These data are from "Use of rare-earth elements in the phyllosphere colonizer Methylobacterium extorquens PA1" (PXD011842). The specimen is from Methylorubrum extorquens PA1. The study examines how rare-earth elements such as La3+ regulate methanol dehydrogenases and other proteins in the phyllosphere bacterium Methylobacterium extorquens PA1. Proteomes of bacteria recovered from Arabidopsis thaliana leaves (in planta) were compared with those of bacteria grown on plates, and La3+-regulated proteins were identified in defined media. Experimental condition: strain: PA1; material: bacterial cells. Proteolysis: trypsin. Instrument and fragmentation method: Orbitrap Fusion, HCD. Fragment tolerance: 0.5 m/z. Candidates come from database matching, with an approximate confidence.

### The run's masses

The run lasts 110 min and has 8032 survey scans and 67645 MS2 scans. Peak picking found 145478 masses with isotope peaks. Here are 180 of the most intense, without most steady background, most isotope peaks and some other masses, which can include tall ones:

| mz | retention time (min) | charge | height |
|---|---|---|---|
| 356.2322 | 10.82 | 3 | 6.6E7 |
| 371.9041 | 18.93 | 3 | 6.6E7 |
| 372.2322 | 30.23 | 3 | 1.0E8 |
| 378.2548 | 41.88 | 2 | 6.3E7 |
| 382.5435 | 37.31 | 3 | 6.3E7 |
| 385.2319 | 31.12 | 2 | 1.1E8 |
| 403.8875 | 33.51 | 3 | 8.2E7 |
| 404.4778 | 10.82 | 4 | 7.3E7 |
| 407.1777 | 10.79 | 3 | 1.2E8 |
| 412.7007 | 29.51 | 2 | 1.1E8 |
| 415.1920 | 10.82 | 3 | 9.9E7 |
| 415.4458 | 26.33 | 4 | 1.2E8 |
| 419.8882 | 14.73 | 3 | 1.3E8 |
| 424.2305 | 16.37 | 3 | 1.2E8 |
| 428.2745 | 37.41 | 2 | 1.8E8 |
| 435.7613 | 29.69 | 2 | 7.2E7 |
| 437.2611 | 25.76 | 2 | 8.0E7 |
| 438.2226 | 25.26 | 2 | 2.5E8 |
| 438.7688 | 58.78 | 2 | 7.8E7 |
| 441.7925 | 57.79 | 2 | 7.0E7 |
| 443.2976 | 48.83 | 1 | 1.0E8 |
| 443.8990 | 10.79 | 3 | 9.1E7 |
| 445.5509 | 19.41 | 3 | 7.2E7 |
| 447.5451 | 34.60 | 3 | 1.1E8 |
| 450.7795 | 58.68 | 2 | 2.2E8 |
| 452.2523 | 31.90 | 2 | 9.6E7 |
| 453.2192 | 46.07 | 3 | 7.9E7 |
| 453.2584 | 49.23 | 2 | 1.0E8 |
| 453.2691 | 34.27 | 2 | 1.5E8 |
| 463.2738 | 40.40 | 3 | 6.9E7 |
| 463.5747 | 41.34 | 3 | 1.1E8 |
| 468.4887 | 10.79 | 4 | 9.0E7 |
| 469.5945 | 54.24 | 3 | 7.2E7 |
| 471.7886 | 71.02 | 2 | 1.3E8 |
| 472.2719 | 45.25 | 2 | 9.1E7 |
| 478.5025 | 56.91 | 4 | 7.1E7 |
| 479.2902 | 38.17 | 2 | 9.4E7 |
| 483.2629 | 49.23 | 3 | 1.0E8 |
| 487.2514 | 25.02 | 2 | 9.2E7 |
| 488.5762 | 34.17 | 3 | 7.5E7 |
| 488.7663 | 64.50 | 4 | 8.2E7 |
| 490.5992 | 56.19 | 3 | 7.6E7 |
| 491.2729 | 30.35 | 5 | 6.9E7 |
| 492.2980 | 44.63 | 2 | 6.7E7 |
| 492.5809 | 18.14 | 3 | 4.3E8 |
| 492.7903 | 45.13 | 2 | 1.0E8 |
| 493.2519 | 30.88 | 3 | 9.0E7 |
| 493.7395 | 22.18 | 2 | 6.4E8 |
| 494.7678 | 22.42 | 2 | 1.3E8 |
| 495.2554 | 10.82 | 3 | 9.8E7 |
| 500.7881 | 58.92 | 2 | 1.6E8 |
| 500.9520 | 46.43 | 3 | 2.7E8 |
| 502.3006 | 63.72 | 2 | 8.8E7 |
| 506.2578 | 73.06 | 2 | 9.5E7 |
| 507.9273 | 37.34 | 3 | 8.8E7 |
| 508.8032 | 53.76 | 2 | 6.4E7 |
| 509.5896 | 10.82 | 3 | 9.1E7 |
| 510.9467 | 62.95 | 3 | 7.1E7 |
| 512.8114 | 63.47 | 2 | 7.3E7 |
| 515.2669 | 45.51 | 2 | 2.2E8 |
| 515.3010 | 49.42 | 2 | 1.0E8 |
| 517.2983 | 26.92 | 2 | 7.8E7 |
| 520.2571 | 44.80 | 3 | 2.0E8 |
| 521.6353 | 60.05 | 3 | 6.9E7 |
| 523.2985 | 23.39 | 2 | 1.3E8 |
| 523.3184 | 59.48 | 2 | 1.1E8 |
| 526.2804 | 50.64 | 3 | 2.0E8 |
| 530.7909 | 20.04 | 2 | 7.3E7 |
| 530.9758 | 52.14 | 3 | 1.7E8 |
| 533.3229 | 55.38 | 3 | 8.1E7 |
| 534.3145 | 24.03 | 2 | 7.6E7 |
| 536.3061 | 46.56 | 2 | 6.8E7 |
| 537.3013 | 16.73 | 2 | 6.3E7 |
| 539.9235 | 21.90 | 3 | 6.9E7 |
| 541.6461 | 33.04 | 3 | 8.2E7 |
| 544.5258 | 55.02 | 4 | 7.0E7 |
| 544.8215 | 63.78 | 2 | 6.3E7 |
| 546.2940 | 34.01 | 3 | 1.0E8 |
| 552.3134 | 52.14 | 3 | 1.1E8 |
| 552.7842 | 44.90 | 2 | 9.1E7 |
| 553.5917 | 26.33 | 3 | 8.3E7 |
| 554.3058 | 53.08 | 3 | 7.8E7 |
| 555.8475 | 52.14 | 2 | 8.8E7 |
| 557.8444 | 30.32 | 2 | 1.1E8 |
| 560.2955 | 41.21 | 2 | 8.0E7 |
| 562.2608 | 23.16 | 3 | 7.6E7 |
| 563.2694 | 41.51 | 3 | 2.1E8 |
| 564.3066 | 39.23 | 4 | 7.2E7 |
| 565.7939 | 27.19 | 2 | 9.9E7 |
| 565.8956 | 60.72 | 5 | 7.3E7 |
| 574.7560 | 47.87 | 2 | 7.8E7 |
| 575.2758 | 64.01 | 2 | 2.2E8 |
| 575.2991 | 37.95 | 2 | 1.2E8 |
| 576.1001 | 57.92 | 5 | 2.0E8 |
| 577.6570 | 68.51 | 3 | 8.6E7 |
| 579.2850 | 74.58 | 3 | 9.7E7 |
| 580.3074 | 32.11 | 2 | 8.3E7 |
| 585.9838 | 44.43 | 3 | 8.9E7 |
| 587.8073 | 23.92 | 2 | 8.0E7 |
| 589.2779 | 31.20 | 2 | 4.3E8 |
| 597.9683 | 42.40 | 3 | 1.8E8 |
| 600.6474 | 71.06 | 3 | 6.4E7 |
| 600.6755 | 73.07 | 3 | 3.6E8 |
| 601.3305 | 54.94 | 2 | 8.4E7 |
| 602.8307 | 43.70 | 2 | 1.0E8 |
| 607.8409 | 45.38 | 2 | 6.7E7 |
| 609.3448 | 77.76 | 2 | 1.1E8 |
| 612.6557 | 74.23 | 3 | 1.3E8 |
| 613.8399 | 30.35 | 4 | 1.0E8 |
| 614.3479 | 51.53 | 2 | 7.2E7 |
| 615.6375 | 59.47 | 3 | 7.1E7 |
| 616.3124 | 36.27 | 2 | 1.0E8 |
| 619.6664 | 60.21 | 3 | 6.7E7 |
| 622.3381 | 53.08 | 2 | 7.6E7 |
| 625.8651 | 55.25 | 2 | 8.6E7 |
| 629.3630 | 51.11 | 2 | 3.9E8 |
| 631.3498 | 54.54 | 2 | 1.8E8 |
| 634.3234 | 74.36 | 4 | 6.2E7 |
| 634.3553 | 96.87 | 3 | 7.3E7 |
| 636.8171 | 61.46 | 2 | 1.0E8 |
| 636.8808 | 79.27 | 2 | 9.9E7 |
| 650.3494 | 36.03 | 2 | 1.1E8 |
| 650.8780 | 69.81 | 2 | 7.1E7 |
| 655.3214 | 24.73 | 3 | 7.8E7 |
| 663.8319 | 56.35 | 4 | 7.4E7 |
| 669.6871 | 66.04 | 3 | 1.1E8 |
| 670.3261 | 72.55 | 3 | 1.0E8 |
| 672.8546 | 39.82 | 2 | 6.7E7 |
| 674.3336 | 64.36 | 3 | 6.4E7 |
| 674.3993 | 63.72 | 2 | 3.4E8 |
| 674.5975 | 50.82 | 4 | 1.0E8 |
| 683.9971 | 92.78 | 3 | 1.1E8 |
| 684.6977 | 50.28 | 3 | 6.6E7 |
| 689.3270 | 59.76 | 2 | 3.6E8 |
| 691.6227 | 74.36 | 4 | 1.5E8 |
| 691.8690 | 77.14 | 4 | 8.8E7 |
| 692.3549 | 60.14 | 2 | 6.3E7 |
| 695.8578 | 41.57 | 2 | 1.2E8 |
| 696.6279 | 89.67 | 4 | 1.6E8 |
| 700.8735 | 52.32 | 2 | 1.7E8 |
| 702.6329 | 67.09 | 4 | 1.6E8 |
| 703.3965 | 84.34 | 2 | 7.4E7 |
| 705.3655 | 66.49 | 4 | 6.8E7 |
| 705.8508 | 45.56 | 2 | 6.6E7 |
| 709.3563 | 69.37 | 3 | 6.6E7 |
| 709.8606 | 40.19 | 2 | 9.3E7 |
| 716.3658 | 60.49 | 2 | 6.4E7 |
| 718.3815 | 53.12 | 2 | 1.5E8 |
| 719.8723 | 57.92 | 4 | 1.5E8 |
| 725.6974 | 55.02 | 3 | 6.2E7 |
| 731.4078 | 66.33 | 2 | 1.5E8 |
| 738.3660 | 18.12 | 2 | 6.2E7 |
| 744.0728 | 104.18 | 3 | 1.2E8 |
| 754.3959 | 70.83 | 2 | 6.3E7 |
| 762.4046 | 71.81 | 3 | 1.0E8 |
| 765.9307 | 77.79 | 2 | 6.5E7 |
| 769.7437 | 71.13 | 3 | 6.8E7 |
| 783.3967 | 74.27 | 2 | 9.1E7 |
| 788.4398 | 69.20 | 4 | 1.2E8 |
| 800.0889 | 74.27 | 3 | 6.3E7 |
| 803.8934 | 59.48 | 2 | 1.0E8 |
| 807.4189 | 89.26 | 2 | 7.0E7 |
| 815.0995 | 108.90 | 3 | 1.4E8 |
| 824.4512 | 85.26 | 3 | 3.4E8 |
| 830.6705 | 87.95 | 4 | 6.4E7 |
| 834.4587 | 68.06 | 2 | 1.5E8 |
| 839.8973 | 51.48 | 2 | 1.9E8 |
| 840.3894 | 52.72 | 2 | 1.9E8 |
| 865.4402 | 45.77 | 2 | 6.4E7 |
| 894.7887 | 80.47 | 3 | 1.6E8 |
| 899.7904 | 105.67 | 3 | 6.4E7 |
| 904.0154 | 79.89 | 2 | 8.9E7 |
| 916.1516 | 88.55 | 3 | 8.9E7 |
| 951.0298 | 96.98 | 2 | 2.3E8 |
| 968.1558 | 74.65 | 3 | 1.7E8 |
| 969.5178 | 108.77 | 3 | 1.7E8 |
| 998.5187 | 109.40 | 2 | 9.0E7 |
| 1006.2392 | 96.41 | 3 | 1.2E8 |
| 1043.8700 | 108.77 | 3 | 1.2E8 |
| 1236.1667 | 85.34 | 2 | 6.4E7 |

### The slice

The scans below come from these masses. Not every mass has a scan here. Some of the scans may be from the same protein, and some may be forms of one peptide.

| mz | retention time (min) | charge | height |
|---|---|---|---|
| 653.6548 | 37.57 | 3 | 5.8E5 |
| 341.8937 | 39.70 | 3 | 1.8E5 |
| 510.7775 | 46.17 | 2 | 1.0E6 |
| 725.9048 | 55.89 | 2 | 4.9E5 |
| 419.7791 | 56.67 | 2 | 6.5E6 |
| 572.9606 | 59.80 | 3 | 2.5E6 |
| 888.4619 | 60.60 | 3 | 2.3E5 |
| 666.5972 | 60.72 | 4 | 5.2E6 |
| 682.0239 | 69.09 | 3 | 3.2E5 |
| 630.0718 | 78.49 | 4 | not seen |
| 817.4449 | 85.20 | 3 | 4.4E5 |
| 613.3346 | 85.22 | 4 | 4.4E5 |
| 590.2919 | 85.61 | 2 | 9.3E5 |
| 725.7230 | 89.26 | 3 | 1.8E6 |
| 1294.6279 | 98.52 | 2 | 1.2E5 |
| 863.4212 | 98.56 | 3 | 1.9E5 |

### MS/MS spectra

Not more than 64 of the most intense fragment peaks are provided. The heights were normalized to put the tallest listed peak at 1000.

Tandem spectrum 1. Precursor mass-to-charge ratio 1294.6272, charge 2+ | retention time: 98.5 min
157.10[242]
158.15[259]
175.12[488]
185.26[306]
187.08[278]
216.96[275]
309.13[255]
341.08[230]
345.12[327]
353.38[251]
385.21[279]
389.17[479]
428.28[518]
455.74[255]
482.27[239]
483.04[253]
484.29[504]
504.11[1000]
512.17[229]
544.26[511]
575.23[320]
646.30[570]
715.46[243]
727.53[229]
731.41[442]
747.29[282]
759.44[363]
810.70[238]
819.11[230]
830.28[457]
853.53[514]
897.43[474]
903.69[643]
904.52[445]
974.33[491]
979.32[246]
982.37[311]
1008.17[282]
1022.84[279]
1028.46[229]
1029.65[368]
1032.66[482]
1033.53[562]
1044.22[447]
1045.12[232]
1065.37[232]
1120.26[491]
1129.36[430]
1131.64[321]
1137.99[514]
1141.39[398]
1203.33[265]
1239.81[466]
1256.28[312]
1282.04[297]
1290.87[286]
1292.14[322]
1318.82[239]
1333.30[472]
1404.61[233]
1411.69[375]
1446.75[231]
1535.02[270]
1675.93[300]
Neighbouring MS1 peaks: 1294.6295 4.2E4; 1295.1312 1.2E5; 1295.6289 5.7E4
Peak identities: {"175.12": "y1", "389.17": "y3", "504.11": "y4", "575.23": "y5", "646.30": "y6", "759.44": "y7", "903.69": "y9", "1032.66": "y10", "1131.64": "y11", "1446.75": "y13", "185.26": "b2", "1029.65": "b12", "158.15": "y1-NH3", "157.10": "a2 or y1-H2O", "904.52": "y9 13C"}
Sequence: IAASDAGAGTVDLEWVESGLAADVDR
Probability: 90%
From: Molecular chaperone, HSP70 class (TK0001_0062, A0A2N9AH26, Methylorubrum extorquens)

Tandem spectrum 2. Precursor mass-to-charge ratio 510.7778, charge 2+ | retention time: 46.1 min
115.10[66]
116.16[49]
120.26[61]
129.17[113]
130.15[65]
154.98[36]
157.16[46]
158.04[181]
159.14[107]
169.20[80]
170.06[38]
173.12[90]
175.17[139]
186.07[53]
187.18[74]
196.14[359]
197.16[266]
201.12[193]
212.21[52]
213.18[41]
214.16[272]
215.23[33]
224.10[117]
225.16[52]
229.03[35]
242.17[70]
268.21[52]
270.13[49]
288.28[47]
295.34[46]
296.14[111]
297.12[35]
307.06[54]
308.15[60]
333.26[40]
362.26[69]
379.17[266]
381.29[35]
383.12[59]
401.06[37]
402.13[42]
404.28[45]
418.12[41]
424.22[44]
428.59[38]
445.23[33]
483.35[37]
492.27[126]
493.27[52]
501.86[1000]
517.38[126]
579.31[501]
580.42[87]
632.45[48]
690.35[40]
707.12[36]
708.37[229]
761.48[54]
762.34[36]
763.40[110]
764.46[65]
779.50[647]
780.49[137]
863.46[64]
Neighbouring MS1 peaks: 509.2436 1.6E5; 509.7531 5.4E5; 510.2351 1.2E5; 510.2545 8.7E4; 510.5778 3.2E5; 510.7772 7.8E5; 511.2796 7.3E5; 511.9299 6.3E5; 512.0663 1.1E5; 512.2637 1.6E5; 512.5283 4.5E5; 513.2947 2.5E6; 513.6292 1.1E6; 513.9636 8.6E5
Peak identities: {"175.17": "y1", "379.17": "y3", "492.27": "y4", "579.31": "y5", "708.37": "y6", "779.50": "y7", "242.17": "b2", "157.16": "y1-H2O", "158.04": "y1-NH3", "362.26": "y3-NH3", "690.35": "y6-H2O", "761.48": "y7-H2O", "224.10": "b2-H2O", "296.14": "b3-NH3", "424.22": "b4-H2O", "214.16": "a2", "501.86": "prec-H2O++", "493.27": "y4 13C", "580.42": "y5 13C", "780.49": "y7 13C"}
Sequence: QIAESIGFR
Probability: 99%
From: Molecular chaperone, HSP70 class (TK0001_0062, A0A2N9AH26, Methylorubrum extorquens)

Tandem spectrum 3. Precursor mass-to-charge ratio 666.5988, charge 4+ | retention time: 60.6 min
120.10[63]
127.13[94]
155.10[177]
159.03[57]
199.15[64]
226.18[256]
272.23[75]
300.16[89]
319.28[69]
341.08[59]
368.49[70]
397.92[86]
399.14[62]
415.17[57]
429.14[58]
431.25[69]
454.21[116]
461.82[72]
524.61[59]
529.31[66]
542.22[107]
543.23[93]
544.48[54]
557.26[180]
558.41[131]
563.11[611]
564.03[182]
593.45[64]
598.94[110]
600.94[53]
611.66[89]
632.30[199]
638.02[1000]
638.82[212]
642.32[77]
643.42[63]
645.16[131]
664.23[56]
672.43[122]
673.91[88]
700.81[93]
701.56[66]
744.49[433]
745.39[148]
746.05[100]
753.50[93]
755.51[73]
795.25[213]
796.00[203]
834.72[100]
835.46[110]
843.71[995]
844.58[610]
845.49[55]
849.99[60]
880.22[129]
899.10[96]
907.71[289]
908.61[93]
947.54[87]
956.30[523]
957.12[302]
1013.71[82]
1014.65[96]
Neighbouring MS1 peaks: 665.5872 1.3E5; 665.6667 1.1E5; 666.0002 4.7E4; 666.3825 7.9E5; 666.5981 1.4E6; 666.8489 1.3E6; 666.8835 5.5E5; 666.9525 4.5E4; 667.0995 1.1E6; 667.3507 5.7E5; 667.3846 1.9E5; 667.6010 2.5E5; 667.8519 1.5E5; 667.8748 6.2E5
Peak identities: {"598.94": "y11++", "672.43": "y12++", "700.81": "y13++", "744.49": "y14++", "795.25": "y15++", "843.71": "y16++", "907.71": "y18++", "638.02": "y19+++", "300.16": "b2", "415.17": "b3", "557.26": "b5", "632.30": "b13++", "835.46": "y7-NH3", "272.23": "a2", "563.11": "y16+++ or y10++", "753.50": "y6 or b7", "956.30": "y19++ or b20++", "120.10": "imm(F)"}
Sequence: WLDAAPVPGAPTSGFATTAVSRPTHR
Probability: 99%
From: DUF2628 domain-containing protein (KEC54_14415, A0AAX3WC70, Methylorubrum extorquens)

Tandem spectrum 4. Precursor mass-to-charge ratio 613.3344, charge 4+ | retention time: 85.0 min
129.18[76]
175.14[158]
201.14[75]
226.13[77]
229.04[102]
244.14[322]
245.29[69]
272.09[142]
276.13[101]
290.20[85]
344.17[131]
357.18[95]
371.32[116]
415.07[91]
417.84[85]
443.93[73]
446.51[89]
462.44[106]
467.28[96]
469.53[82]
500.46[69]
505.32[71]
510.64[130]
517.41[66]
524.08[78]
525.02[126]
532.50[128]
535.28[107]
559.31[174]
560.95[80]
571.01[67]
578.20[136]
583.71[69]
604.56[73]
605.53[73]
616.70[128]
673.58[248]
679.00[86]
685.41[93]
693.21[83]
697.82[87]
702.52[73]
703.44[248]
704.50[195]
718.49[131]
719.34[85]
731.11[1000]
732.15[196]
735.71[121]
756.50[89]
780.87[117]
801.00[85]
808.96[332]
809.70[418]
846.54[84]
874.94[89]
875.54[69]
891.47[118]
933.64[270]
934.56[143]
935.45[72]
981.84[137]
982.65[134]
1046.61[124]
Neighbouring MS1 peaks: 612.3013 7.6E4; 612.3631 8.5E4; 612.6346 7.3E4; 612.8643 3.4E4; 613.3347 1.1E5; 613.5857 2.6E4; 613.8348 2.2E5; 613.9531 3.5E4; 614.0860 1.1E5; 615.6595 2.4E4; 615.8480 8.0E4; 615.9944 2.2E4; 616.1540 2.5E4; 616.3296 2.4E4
Peak identities: {"175.14": "y1", "718.49": "y6", "846.54": "y7", "933.64": "y8", "467.28": "y8++", "1046.61": "y9", "524.08": "y9++", "559.31": "y10++", "673.58": "y12++", "731.11": "y13++", "808.96": "y15++", "874.94": "y16++", "276.13": "b2", "703.44": "b7", "417.84": "b8++", "891.47": "b9", "446.51": "b9++", "685.41": "b7-H2O", "517.41": "a5", "934.56": "y8 13C"}
Sequence: FKAVVSAMGVDLDAISKGELLMR
Probability: 99%
From: Uncharacterized protein (KEC54_02065, A0AAX3WIG8, Methylorubrum extorquens)

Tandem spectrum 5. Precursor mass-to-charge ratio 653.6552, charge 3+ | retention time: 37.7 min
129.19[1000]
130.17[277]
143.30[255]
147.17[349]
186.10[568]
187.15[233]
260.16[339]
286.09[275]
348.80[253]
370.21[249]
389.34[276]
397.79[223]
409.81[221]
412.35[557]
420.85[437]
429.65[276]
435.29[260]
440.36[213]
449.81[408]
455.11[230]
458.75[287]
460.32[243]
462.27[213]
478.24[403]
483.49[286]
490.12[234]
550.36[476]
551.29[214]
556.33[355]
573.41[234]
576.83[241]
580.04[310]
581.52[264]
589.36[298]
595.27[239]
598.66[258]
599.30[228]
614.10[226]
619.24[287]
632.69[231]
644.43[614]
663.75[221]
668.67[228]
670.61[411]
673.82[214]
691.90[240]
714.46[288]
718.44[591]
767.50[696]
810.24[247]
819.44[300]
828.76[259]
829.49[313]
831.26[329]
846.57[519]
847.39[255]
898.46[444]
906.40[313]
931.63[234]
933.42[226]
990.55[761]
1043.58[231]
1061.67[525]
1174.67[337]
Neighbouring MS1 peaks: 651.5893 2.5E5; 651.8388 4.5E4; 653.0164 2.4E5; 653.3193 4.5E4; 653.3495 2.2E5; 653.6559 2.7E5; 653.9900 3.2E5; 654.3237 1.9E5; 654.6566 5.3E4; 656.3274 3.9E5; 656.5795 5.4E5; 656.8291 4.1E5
Peak identities: {"147.17": "y1", "260.16": "y2", "389.34": "y3", "460.32": "y4", "589.36": "y5", "718.44": "y6", "846.57": "y7", "933.42": "y8", "990.55": "y9", "1061.67": "y10", "186.10": "b2", "767.50": "b8", "898.46": "b9", "449.81": "b9++", "129.19": "y1-H2O", "829.49": "y7-NH3", "1043.58": "y10-H2O", "847.39": "y7 13C"}
Sequence: GKPAQDAVMAGSQEEAELK
Probability: 99%
From: DUF2628 domain-containing protein (KEC54_14415, A0AAX3WC70, Methylorubrum extorquens)

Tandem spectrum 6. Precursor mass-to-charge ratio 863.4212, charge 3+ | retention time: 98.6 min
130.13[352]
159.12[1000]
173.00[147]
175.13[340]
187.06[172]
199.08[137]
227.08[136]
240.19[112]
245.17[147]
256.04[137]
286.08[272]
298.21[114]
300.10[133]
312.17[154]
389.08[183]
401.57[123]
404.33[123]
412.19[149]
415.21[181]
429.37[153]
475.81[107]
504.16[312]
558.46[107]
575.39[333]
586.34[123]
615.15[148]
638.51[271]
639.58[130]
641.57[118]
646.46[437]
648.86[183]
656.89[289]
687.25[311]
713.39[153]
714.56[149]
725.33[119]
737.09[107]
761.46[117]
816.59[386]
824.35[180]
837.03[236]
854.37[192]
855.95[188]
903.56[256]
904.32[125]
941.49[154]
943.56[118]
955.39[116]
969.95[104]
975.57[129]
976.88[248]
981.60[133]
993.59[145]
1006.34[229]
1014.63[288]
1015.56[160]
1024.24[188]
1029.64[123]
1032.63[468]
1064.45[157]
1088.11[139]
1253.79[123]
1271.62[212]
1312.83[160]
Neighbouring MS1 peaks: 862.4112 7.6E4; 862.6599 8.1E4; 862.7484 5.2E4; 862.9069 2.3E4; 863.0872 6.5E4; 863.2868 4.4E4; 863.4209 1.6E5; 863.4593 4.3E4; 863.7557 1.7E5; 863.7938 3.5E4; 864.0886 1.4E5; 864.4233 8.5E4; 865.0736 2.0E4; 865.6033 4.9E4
Same neutral mass as scan 1, at another charge and at about the same time. Recurring here: that scan's b12, y1, y3, y4, y5, y6, y9 and y10.
Peak identities: {"175.13": "y1", "389.08": "y3", "504.16": "y4", "575.39": "y5", "646.46": "y6", "816.59": "y8", "903.56": "y9", "1032.63": "y10", "256.04": "b3", "586.34": "b7", "1029.64": "b12", "1271.62": "b14", "1014.63": "y10-H2O", "159.12": "imm(W)", "1015.56": "y10-H2O 13C"}
Sequence: IAASDAGAGTVDLEWVESGLAADVDR
Probability: 99%
From: Molecular chaperone, HSP70 class (TK0001_0062, A0A2N9AH26, Methylorubrum extorquens)

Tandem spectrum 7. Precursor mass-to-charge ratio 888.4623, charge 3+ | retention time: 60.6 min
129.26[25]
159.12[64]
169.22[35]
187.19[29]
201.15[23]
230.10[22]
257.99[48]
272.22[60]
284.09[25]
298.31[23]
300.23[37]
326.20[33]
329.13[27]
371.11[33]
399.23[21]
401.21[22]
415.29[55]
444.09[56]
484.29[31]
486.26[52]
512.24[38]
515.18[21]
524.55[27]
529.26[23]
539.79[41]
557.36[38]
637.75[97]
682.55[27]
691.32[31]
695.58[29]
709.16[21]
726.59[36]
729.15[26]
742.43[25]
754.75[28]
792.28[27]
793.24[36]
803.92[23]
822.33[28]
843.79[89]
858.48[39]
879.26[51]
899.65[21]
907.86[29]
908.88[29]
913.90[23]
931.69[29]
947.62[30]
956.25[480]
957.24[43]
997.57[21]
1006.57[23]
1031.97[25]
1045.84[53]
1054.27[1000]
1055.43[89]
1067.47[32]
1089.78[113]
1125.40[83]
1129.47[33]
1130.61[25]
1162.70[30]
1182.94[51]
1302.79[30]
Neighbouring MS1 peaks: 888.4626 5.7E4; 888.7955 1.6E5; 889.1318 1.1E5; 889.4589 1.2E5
The same neutral mass as scan 3, in a different charge state and at about the same time. Shared peaks include that scan's b2, b3, b5, y16++ and y19+++.
Peak identities: {"843.79": "y16++", "637.75": "y19+++", "1054.27": "y21++", "1089.78": "y22++", "1125.40": "y23++", "300.23": "b2", "415.29": "b3", "486.26": "b4", "557.36": "b5", "1006.57": "y9-H2O", "272.22": "a2", "956.25": "y19++ or b20++"}
Sequence: WLDAAPVPGAPTSGFATTAVSRPTHR
Probability: 90%
From: DUF2628 domain-containing protein (KEC54_14415, A0AAX3WC70, Methylorubrum extorquens)

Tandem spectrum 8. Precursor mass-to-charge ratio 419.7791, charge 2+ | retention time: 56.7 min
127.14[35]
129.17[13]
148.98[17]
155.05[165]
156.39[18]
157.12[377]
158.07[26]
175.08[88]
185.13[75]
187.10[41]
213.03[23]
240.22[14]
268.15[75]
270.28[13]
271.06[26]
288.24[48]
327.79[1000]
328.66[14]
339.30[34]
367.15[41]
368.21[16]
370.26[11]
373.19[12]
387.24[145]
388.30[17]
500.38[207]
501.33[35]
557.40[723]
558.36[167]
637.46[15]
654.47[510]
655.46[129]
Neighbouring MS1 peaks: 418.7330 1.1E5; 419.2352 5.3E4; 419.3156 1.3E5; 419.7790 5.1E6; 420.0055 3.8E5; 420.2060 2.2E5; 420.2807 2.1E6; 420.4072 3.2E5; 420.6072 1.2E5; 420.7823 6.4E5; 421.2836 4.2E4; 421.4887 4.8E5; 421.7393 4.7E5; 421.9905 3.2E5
Peak identities: {"175.08": "y1", "288.24": "y2", "387.24": "y3", "500.38": "y4", "557.40": "y5", "654.47": "y6", "327.79": "y6++", "185.13": "b2", "339.30": "b4", "157.12": "a2", "388.30": "y3 13C", "501.33": "y4 13C", "558.36": "y5 13C", "655.46": "y6 13C"}
Sequence: AIPGLVLR
Probability: 99%
From: Uncharacterized protein (KEC54_02065, A0AAX3WIG8, Methylorubrum extorquens)

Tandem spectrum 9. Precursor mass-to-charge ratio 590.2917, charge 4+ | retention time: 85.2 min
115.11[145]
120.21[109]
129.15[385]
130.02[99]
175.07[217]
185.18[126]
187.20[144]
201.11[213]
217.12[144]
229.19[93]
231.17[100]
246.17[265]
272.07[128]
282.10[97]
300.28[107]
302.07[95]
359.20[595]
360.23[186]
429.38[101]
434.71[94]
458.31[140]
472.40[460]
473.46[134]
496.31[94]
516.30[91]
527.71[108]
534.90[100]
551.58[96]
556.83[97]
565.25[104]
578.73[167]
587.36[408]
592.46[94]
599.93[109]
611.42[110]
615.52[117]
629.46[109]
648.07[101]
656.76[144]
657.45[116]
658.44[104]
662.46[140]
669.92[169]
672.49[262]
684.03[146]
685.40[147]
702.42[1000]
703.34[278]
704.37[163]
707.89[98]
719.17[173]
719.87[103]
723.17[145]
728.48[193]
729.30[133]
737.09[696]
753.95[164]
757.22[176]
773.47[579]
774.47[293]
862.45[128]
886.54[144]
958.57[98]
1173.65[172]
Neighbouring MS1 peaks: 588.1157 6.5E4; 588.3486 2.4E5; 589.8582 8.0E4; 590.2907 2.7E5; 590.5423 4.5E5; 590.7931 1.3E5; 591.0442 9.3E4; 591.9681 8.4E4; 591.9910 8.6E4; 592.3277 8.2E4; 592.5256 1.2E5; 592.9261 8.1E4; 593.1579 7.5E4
Peak identities: nothing assigned
Sequence: not identified

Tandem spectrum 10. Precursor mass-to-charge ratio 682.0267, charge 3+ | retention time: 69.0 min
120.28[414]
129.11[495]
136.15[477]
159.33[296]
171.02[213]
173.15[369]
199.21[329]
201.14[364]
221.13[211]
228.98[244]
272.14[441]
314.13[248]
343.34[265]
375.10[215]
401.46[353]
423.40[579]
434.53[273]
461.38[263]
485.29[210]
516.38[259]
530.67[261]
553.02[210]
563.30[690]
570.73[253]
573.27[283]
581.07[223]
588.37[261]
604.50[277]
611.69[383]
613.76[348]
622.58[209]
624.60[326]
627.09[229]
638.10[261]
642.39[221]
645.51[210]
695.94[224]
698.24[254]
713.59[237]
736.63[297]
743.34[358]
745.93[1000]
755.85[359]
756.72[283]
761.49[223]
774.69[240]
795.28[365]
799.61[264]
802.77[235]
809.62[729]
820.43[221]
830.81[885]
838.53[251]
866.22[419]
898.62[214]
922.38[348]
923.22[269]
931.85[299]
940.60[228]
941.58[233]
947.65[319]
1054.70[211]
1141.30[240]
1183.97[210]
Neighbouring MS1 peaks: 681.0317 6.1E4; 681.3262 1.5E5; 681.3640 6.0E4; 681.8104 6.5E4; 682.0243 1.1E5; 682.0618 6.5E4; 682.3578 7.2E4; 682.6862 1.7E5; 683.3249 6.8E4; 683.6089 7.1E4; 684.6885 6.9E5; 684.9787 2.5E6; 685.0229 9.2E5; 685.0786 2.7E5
Peak identities: {"947.65": "y8", "588.37": "y10++", "645.51": "y11++", "695.94": "y12++", "795.28": "y14++", "830.81": "y15++", "272.14": "b3", "713.59": "b14++", "736.63": "y13-H2O++", "129.11": "a2", "530.67": "y14+++ or y9++"}
Sequence: GVDLAVVTNDLVTKEDAER
Probability: 80%
From: Urease accessory protein UreG (ureG, A0AAX3WIP3, Methylorubrum extorquens), if the peptide is right

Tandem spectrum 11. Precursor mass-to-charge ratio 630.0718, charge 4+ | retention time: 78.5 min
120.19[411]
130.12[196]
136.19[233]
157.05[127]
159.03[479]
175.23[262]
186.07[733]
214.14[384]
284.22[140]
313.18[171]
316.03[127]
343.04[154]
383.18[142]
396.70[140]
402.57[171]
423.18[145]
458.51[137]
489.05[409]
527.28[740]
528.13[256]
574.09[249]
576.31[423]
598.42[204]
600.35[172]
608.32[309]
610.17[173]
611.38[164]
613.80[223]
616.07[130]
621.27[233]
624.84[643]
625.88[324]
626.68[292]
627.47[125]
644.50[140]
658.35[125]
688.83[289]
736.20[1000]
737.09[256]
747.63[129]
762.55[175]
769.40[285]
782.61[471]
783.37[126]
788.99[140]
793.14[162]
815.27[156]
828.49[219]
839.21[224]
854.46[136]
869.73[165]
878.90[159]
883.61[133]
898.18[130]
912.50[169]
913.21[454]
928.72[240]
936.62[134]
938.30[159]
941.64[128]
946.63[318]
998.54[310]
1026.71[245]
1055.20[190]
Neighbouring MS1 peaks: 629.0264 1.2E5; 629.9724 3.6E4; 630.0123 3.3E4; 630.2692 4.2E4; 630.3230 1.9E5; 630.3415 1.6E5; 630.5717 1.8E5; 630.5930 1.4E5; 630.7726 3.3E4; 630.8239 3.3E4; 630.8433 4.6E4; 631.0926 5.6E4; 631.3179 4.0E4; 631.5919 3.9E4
Peak identities: {"175.23": "y1", "489.05": "y4", "576.31": "y5", "762.55": "y6", "898.18": "y15++", "946.63": "y16++", "343.04": "b3", "527.28": "b5", "610.17": "b11++", "736.20": "b13++", "878.90": "b16++", "157.05": "y1-H2O", "608.32": "b6-H2O", "120.19": "imm(F)", "136.19": "imm(Y)", "159.03": "imm(W)", "528.13": "b5 13C"}
Sequence: RADLAVPNAYFHDLATWSSINR
Probability: 99%
From: Molecular chaperone, HSP70 class (TK0001_0062, A0A2N9AH26, Methylorubrum extorquens)

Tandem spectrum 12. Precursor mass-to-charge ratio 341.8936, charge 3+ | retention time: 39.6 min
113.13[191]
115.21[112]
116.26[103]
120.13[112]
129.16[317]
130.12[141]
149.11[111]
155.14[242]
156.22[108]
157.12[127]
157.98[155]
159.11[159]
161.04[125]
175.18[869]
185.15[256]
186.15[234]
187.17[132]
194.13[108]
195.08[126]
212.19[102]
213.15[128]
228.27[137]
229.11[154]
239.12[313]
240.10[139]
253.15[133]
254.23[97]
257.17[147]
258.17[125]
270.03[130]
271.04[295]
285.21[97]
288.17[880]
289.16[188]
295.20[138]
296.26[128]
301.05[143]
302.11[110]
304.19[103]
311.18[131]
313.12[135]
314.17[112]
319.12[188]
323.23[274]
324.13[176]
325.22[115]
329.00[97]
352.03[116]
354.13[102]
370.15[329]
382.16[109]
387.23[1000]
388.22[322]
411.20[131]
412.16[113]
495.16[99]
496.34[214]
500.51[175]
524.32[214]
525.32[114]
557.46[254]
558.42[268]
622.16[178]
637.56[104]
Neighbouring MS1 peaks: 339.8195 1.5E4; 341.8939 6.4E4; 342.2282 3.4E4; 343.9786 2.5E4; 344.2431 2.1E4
Relative to scan 8, the neutral mass is about 185.12 Da heavier. The peaks in common include that scan's y1, y2, y3 and y5. Moved by the same mass: that scan's b2 to 370.15 (b4 here), b4 to 524.32 (b6 here).
Peak identities: {"175.18": "y1", "288.17": "y2", "387.23": "y3", "557.46": "y5", "257.17": "b3", "129.16": "b3++", "370.15": "b4", "524.32": "b6", "157.12": "y1-H2O", "239.12": "b3-H2O", "388.22": "y3 13C"}
Sequence: GKAIPGLVLR
Probability: 99%
From: Uncharacterized protein (KEC54_02065, A0AAX3WIG8, Methylorubrum extorquens)

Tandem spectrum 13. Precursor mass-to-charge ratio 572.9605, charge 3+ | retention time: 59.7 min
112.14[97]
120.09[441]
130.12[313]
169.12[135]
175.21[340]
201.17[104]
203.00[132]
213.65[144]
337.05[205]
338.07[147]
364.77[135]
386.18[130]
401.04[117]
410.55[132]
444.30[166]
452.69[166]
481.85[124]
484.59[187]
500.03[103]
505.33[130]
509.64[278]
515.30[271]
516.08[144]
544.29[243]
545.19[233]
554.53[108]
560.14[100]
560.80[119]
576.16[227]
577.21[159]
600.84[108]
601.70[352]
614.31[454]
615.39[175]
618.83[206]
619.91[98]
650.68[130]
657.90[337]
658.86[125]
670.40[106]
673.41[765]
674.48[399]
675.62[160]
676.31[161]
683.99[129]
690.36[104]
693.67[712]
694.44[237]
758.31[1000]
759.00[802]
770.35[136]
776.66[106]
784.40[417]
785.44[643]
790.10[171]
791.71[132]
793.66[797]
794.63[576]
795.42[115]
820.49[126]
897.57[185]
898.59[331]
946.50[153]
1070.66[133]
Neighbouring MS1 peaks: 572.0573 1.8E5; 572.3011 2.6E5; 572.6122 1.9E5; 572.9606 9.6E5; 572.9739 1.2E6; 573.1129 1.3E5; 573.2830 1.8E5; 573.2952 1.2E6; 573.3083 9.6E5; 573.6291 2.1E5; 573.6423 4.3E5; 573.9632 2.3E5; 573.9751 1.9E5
Peak identities: {"175.21": "y1", "505.33": "y5", "673.41": "y7", "820.49": "y8", "601.70": "y12++", "444.30": "b4", "515.30": "b5", "614.31": "b6", "784.40": "b8", "897.57": "b9", "650.68": "b13++", "120.09": "imm(F)", "615.39": "b6 13C", "674.48": "y7 13C"}
Sequence: RGDDAVIGLFPASEGGR
Probability: 99%
From: DUF2628 domain-containing protein (KEC54_14415, A0AAX3WC70, Methylorubrum extorquens)

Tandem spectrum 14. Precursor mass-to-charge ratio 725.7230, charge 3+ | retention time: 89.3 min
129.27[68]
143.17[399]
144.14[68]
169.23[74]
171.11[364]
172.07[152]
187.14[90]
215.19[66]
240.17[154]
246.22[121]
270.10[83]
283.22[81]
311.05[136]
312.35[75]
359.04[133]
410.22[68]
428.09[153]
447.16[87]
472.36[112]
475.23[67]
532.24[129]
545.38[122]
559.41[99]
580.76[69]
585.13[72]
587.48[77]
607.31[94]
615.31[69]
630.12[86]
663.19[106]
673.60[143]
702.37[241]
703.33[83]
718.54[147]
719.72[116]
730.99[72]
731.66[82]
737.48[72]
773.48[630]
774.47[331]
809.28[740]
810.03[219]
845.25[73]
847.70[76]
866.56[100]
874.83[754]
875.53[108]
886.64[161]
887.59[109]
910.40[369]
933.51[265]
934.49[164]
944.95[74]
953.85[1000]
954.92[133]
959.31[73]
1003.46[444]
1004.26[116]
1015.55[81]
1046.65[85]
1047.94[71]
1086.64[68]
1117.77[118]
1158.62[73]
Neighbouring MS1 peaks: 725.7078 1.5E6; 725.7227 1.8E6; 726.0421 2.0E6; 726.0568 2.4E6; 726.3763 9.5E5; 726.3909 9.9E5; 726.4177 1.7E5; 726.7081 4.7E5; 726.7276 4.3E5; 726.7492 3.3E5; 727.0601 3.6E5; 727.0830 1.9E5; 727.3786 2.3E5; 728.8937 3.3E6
Compared with scan 4, this peptide measures about 275.16 Da lighter. The peaks in common include that scan's y6, y8, y9, y12++, y13++, y15++ and y16++. Moved by the same mass: scan 4's b7 to 428.09 (b5 here).
Peak identities: {"532.24": "y4", "718.54": "y6", "933.51": "y8", "1046.65": "y9", "1117.77": "y10", "673.60": "y12++", "730.99": "y13++", "809.28": "y15++", "874.83": "y16++", "910.40": "y17++", "607.31": "y17+++", "953.85": "y18++", "1003.46": "y19++", "702.37": "y20+++", "171.11": "b2", "270.10": "b3", "428.09": "b5", "472.36": "b10++", "410.22": "b5-H2O", "143.17": "a2", "559.41": "y10++ or b6", "934.49": "y8 13C"}
Sequence: AVVSAMGVDLDAISKGELLMR
Probability: 99%
From: Uncharacterized protein (KEC54_02065, A0AAX3WIG8, Methylorubrum extorquens)

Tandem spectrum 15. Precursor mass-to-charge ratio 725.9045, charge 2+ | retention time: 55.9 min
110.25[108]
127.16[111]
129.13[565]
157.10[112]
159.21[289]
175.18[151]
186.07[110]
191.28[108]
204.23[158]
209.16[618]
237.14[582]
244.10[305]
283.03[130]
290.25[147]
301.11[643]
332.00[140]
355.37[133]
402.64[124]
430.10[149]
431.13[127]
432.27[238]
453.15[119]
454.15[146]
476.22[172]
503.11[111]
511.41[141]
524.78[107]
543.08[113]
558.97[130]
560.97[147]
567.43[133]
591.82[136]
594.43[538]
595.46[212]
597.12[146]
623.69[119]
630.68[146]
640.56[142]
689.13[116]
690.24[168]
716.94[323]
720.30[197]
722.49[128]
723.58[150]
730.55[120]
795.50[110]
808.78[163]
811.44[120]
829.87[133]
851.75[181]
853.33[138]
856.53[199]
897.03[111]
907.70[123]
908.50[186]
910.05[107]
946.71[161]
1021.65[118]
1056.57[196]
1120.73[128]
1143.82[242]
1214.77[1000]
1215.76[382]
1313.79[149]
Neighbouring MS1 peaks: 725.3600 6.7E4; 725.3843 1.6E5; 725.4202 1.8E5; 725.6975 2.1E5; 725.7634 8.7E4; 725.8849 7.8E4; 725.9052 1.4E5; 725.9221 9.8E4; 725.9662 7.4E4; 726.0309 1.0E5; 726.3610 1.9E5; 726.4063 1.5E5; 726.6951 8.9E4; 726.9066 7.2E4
Peak identities: {"175.18": "y1", "640.56": "y6", "856.53": "y8", "1056.57": "y10", "1143.82": "y11", "1214.77": "y12", "1313.79": "y13", "237.14": "b2", "811.44": "b8", "157.10": "y1-H2O", "290.25": "b3-H2O", "209.16": "a2", "567.43": "a6", "716.94": "prec-H2O++", "1215.76": "y12 13C"}
Sequence: HVASSLSEILAAPR
Probability: 99%
From: Uncharacterized protein (KEC54_04420, A0A1P8QKE1, Methylorubrum extorquens)

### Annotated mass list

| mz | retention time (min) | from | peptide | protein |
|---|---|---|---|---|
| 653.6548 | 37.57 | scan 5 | GKPAQDAVMAGSQEEAELK | DUF2628 domain-containing protein (A0AAX3WC70) |
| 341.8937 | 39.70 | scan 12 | GKAIPGLVLR | Uncharacterized protein (A0AAX3WIG8) |
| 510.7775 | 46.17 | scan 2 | QIAESIGFR | Molecular chaperone, HSP70 class (A0A2N9AH26) |
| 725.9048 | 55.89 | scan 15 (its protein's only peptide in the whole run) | HVASSLSEILAAPR | Uncharacterized protein (A0A1P8QKE1) (rests on one peptide) |
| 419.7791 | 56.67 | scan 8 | AIPGLVLR | Uncharacterized protein (A0AAX3WIG8) |
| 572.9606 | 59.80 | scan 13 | RGDDAVIGLFPASEGGR | DUF2628 domain-containing protein (A0AAX3WC70) |
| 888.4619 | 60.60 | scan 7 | WLDAAPVPGAPTSGFATTAVSRPTHR | DUF2628 domain-containing protein (A0AAX3WC70) |
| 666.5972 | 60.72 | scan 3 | WLDAAPVPGAPTSGFATTAVSRPTHR | DUF2628 domain-containing protein (A0AAX3WC70) |
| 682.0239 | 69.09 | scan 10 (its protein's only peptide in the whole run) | GVDLAVVTNDLVTKEDAER (uncertain) | ureG, if the peptide is right (rests on one peptide) |
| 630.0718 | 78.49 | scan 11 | RADLAVPNAYFHDLATWSSINR | Molecular chaperone, HSP70 class (A0A2N9AH26) |
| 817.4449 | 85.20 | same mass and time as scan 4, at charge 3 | FKAVVSAMGVDLDAISKGELLMR | Uncharacterized protein (A0AAX3WIG8) |
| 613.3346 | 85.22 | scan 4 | FKAVVSAMGVDLDAISKGELLMR | Uncharacterized protein (A0AAX3WIG8) |
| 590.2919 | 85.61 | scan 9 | unlabelled | - |
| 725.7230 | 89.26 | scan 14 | AVVSAMGVDLDAISKGELLMR | Uncharacterized protein (A0AAX3WIG8) |
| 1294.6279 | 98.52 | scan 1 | IAASDAGAGTVDLEWVESGLAADVDR | Molecular chaperone, HSP70 class (A0A2N9AH26) |
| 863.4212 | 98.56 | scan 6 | IAASDAGAGTVDLEWVESGLAADVDR | Molecular chaperone, HSP70 class (A0A2N9AH26) |

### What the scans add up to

- Scans 1, 2, 6 and 11: 3 peptides of Molecular chaperone, HSP70 class (TK0001_0062, A0A2N9AH26, Methylorubrum extorquens). These scans cover residues 142-150, 240-261 and 308-333 of its 415 residues.
- Scans 3, 5, 7 and 13: 3 peptides of DUF2628 domain-containing protein (KEC54_14415, A0AAX3WC70, Methylorubrum extorquens). These scans cover residues 102-120 and 125-167 of its 167 residues.
- Scans 4, 8, 12 and 14: 4 peptides of Uncharacterized protein (KEC54_02065, A0AAX3WIG8, Methylorubrum extorquens). These scans cover residues 88-110 and 137-146 of its 149 residues.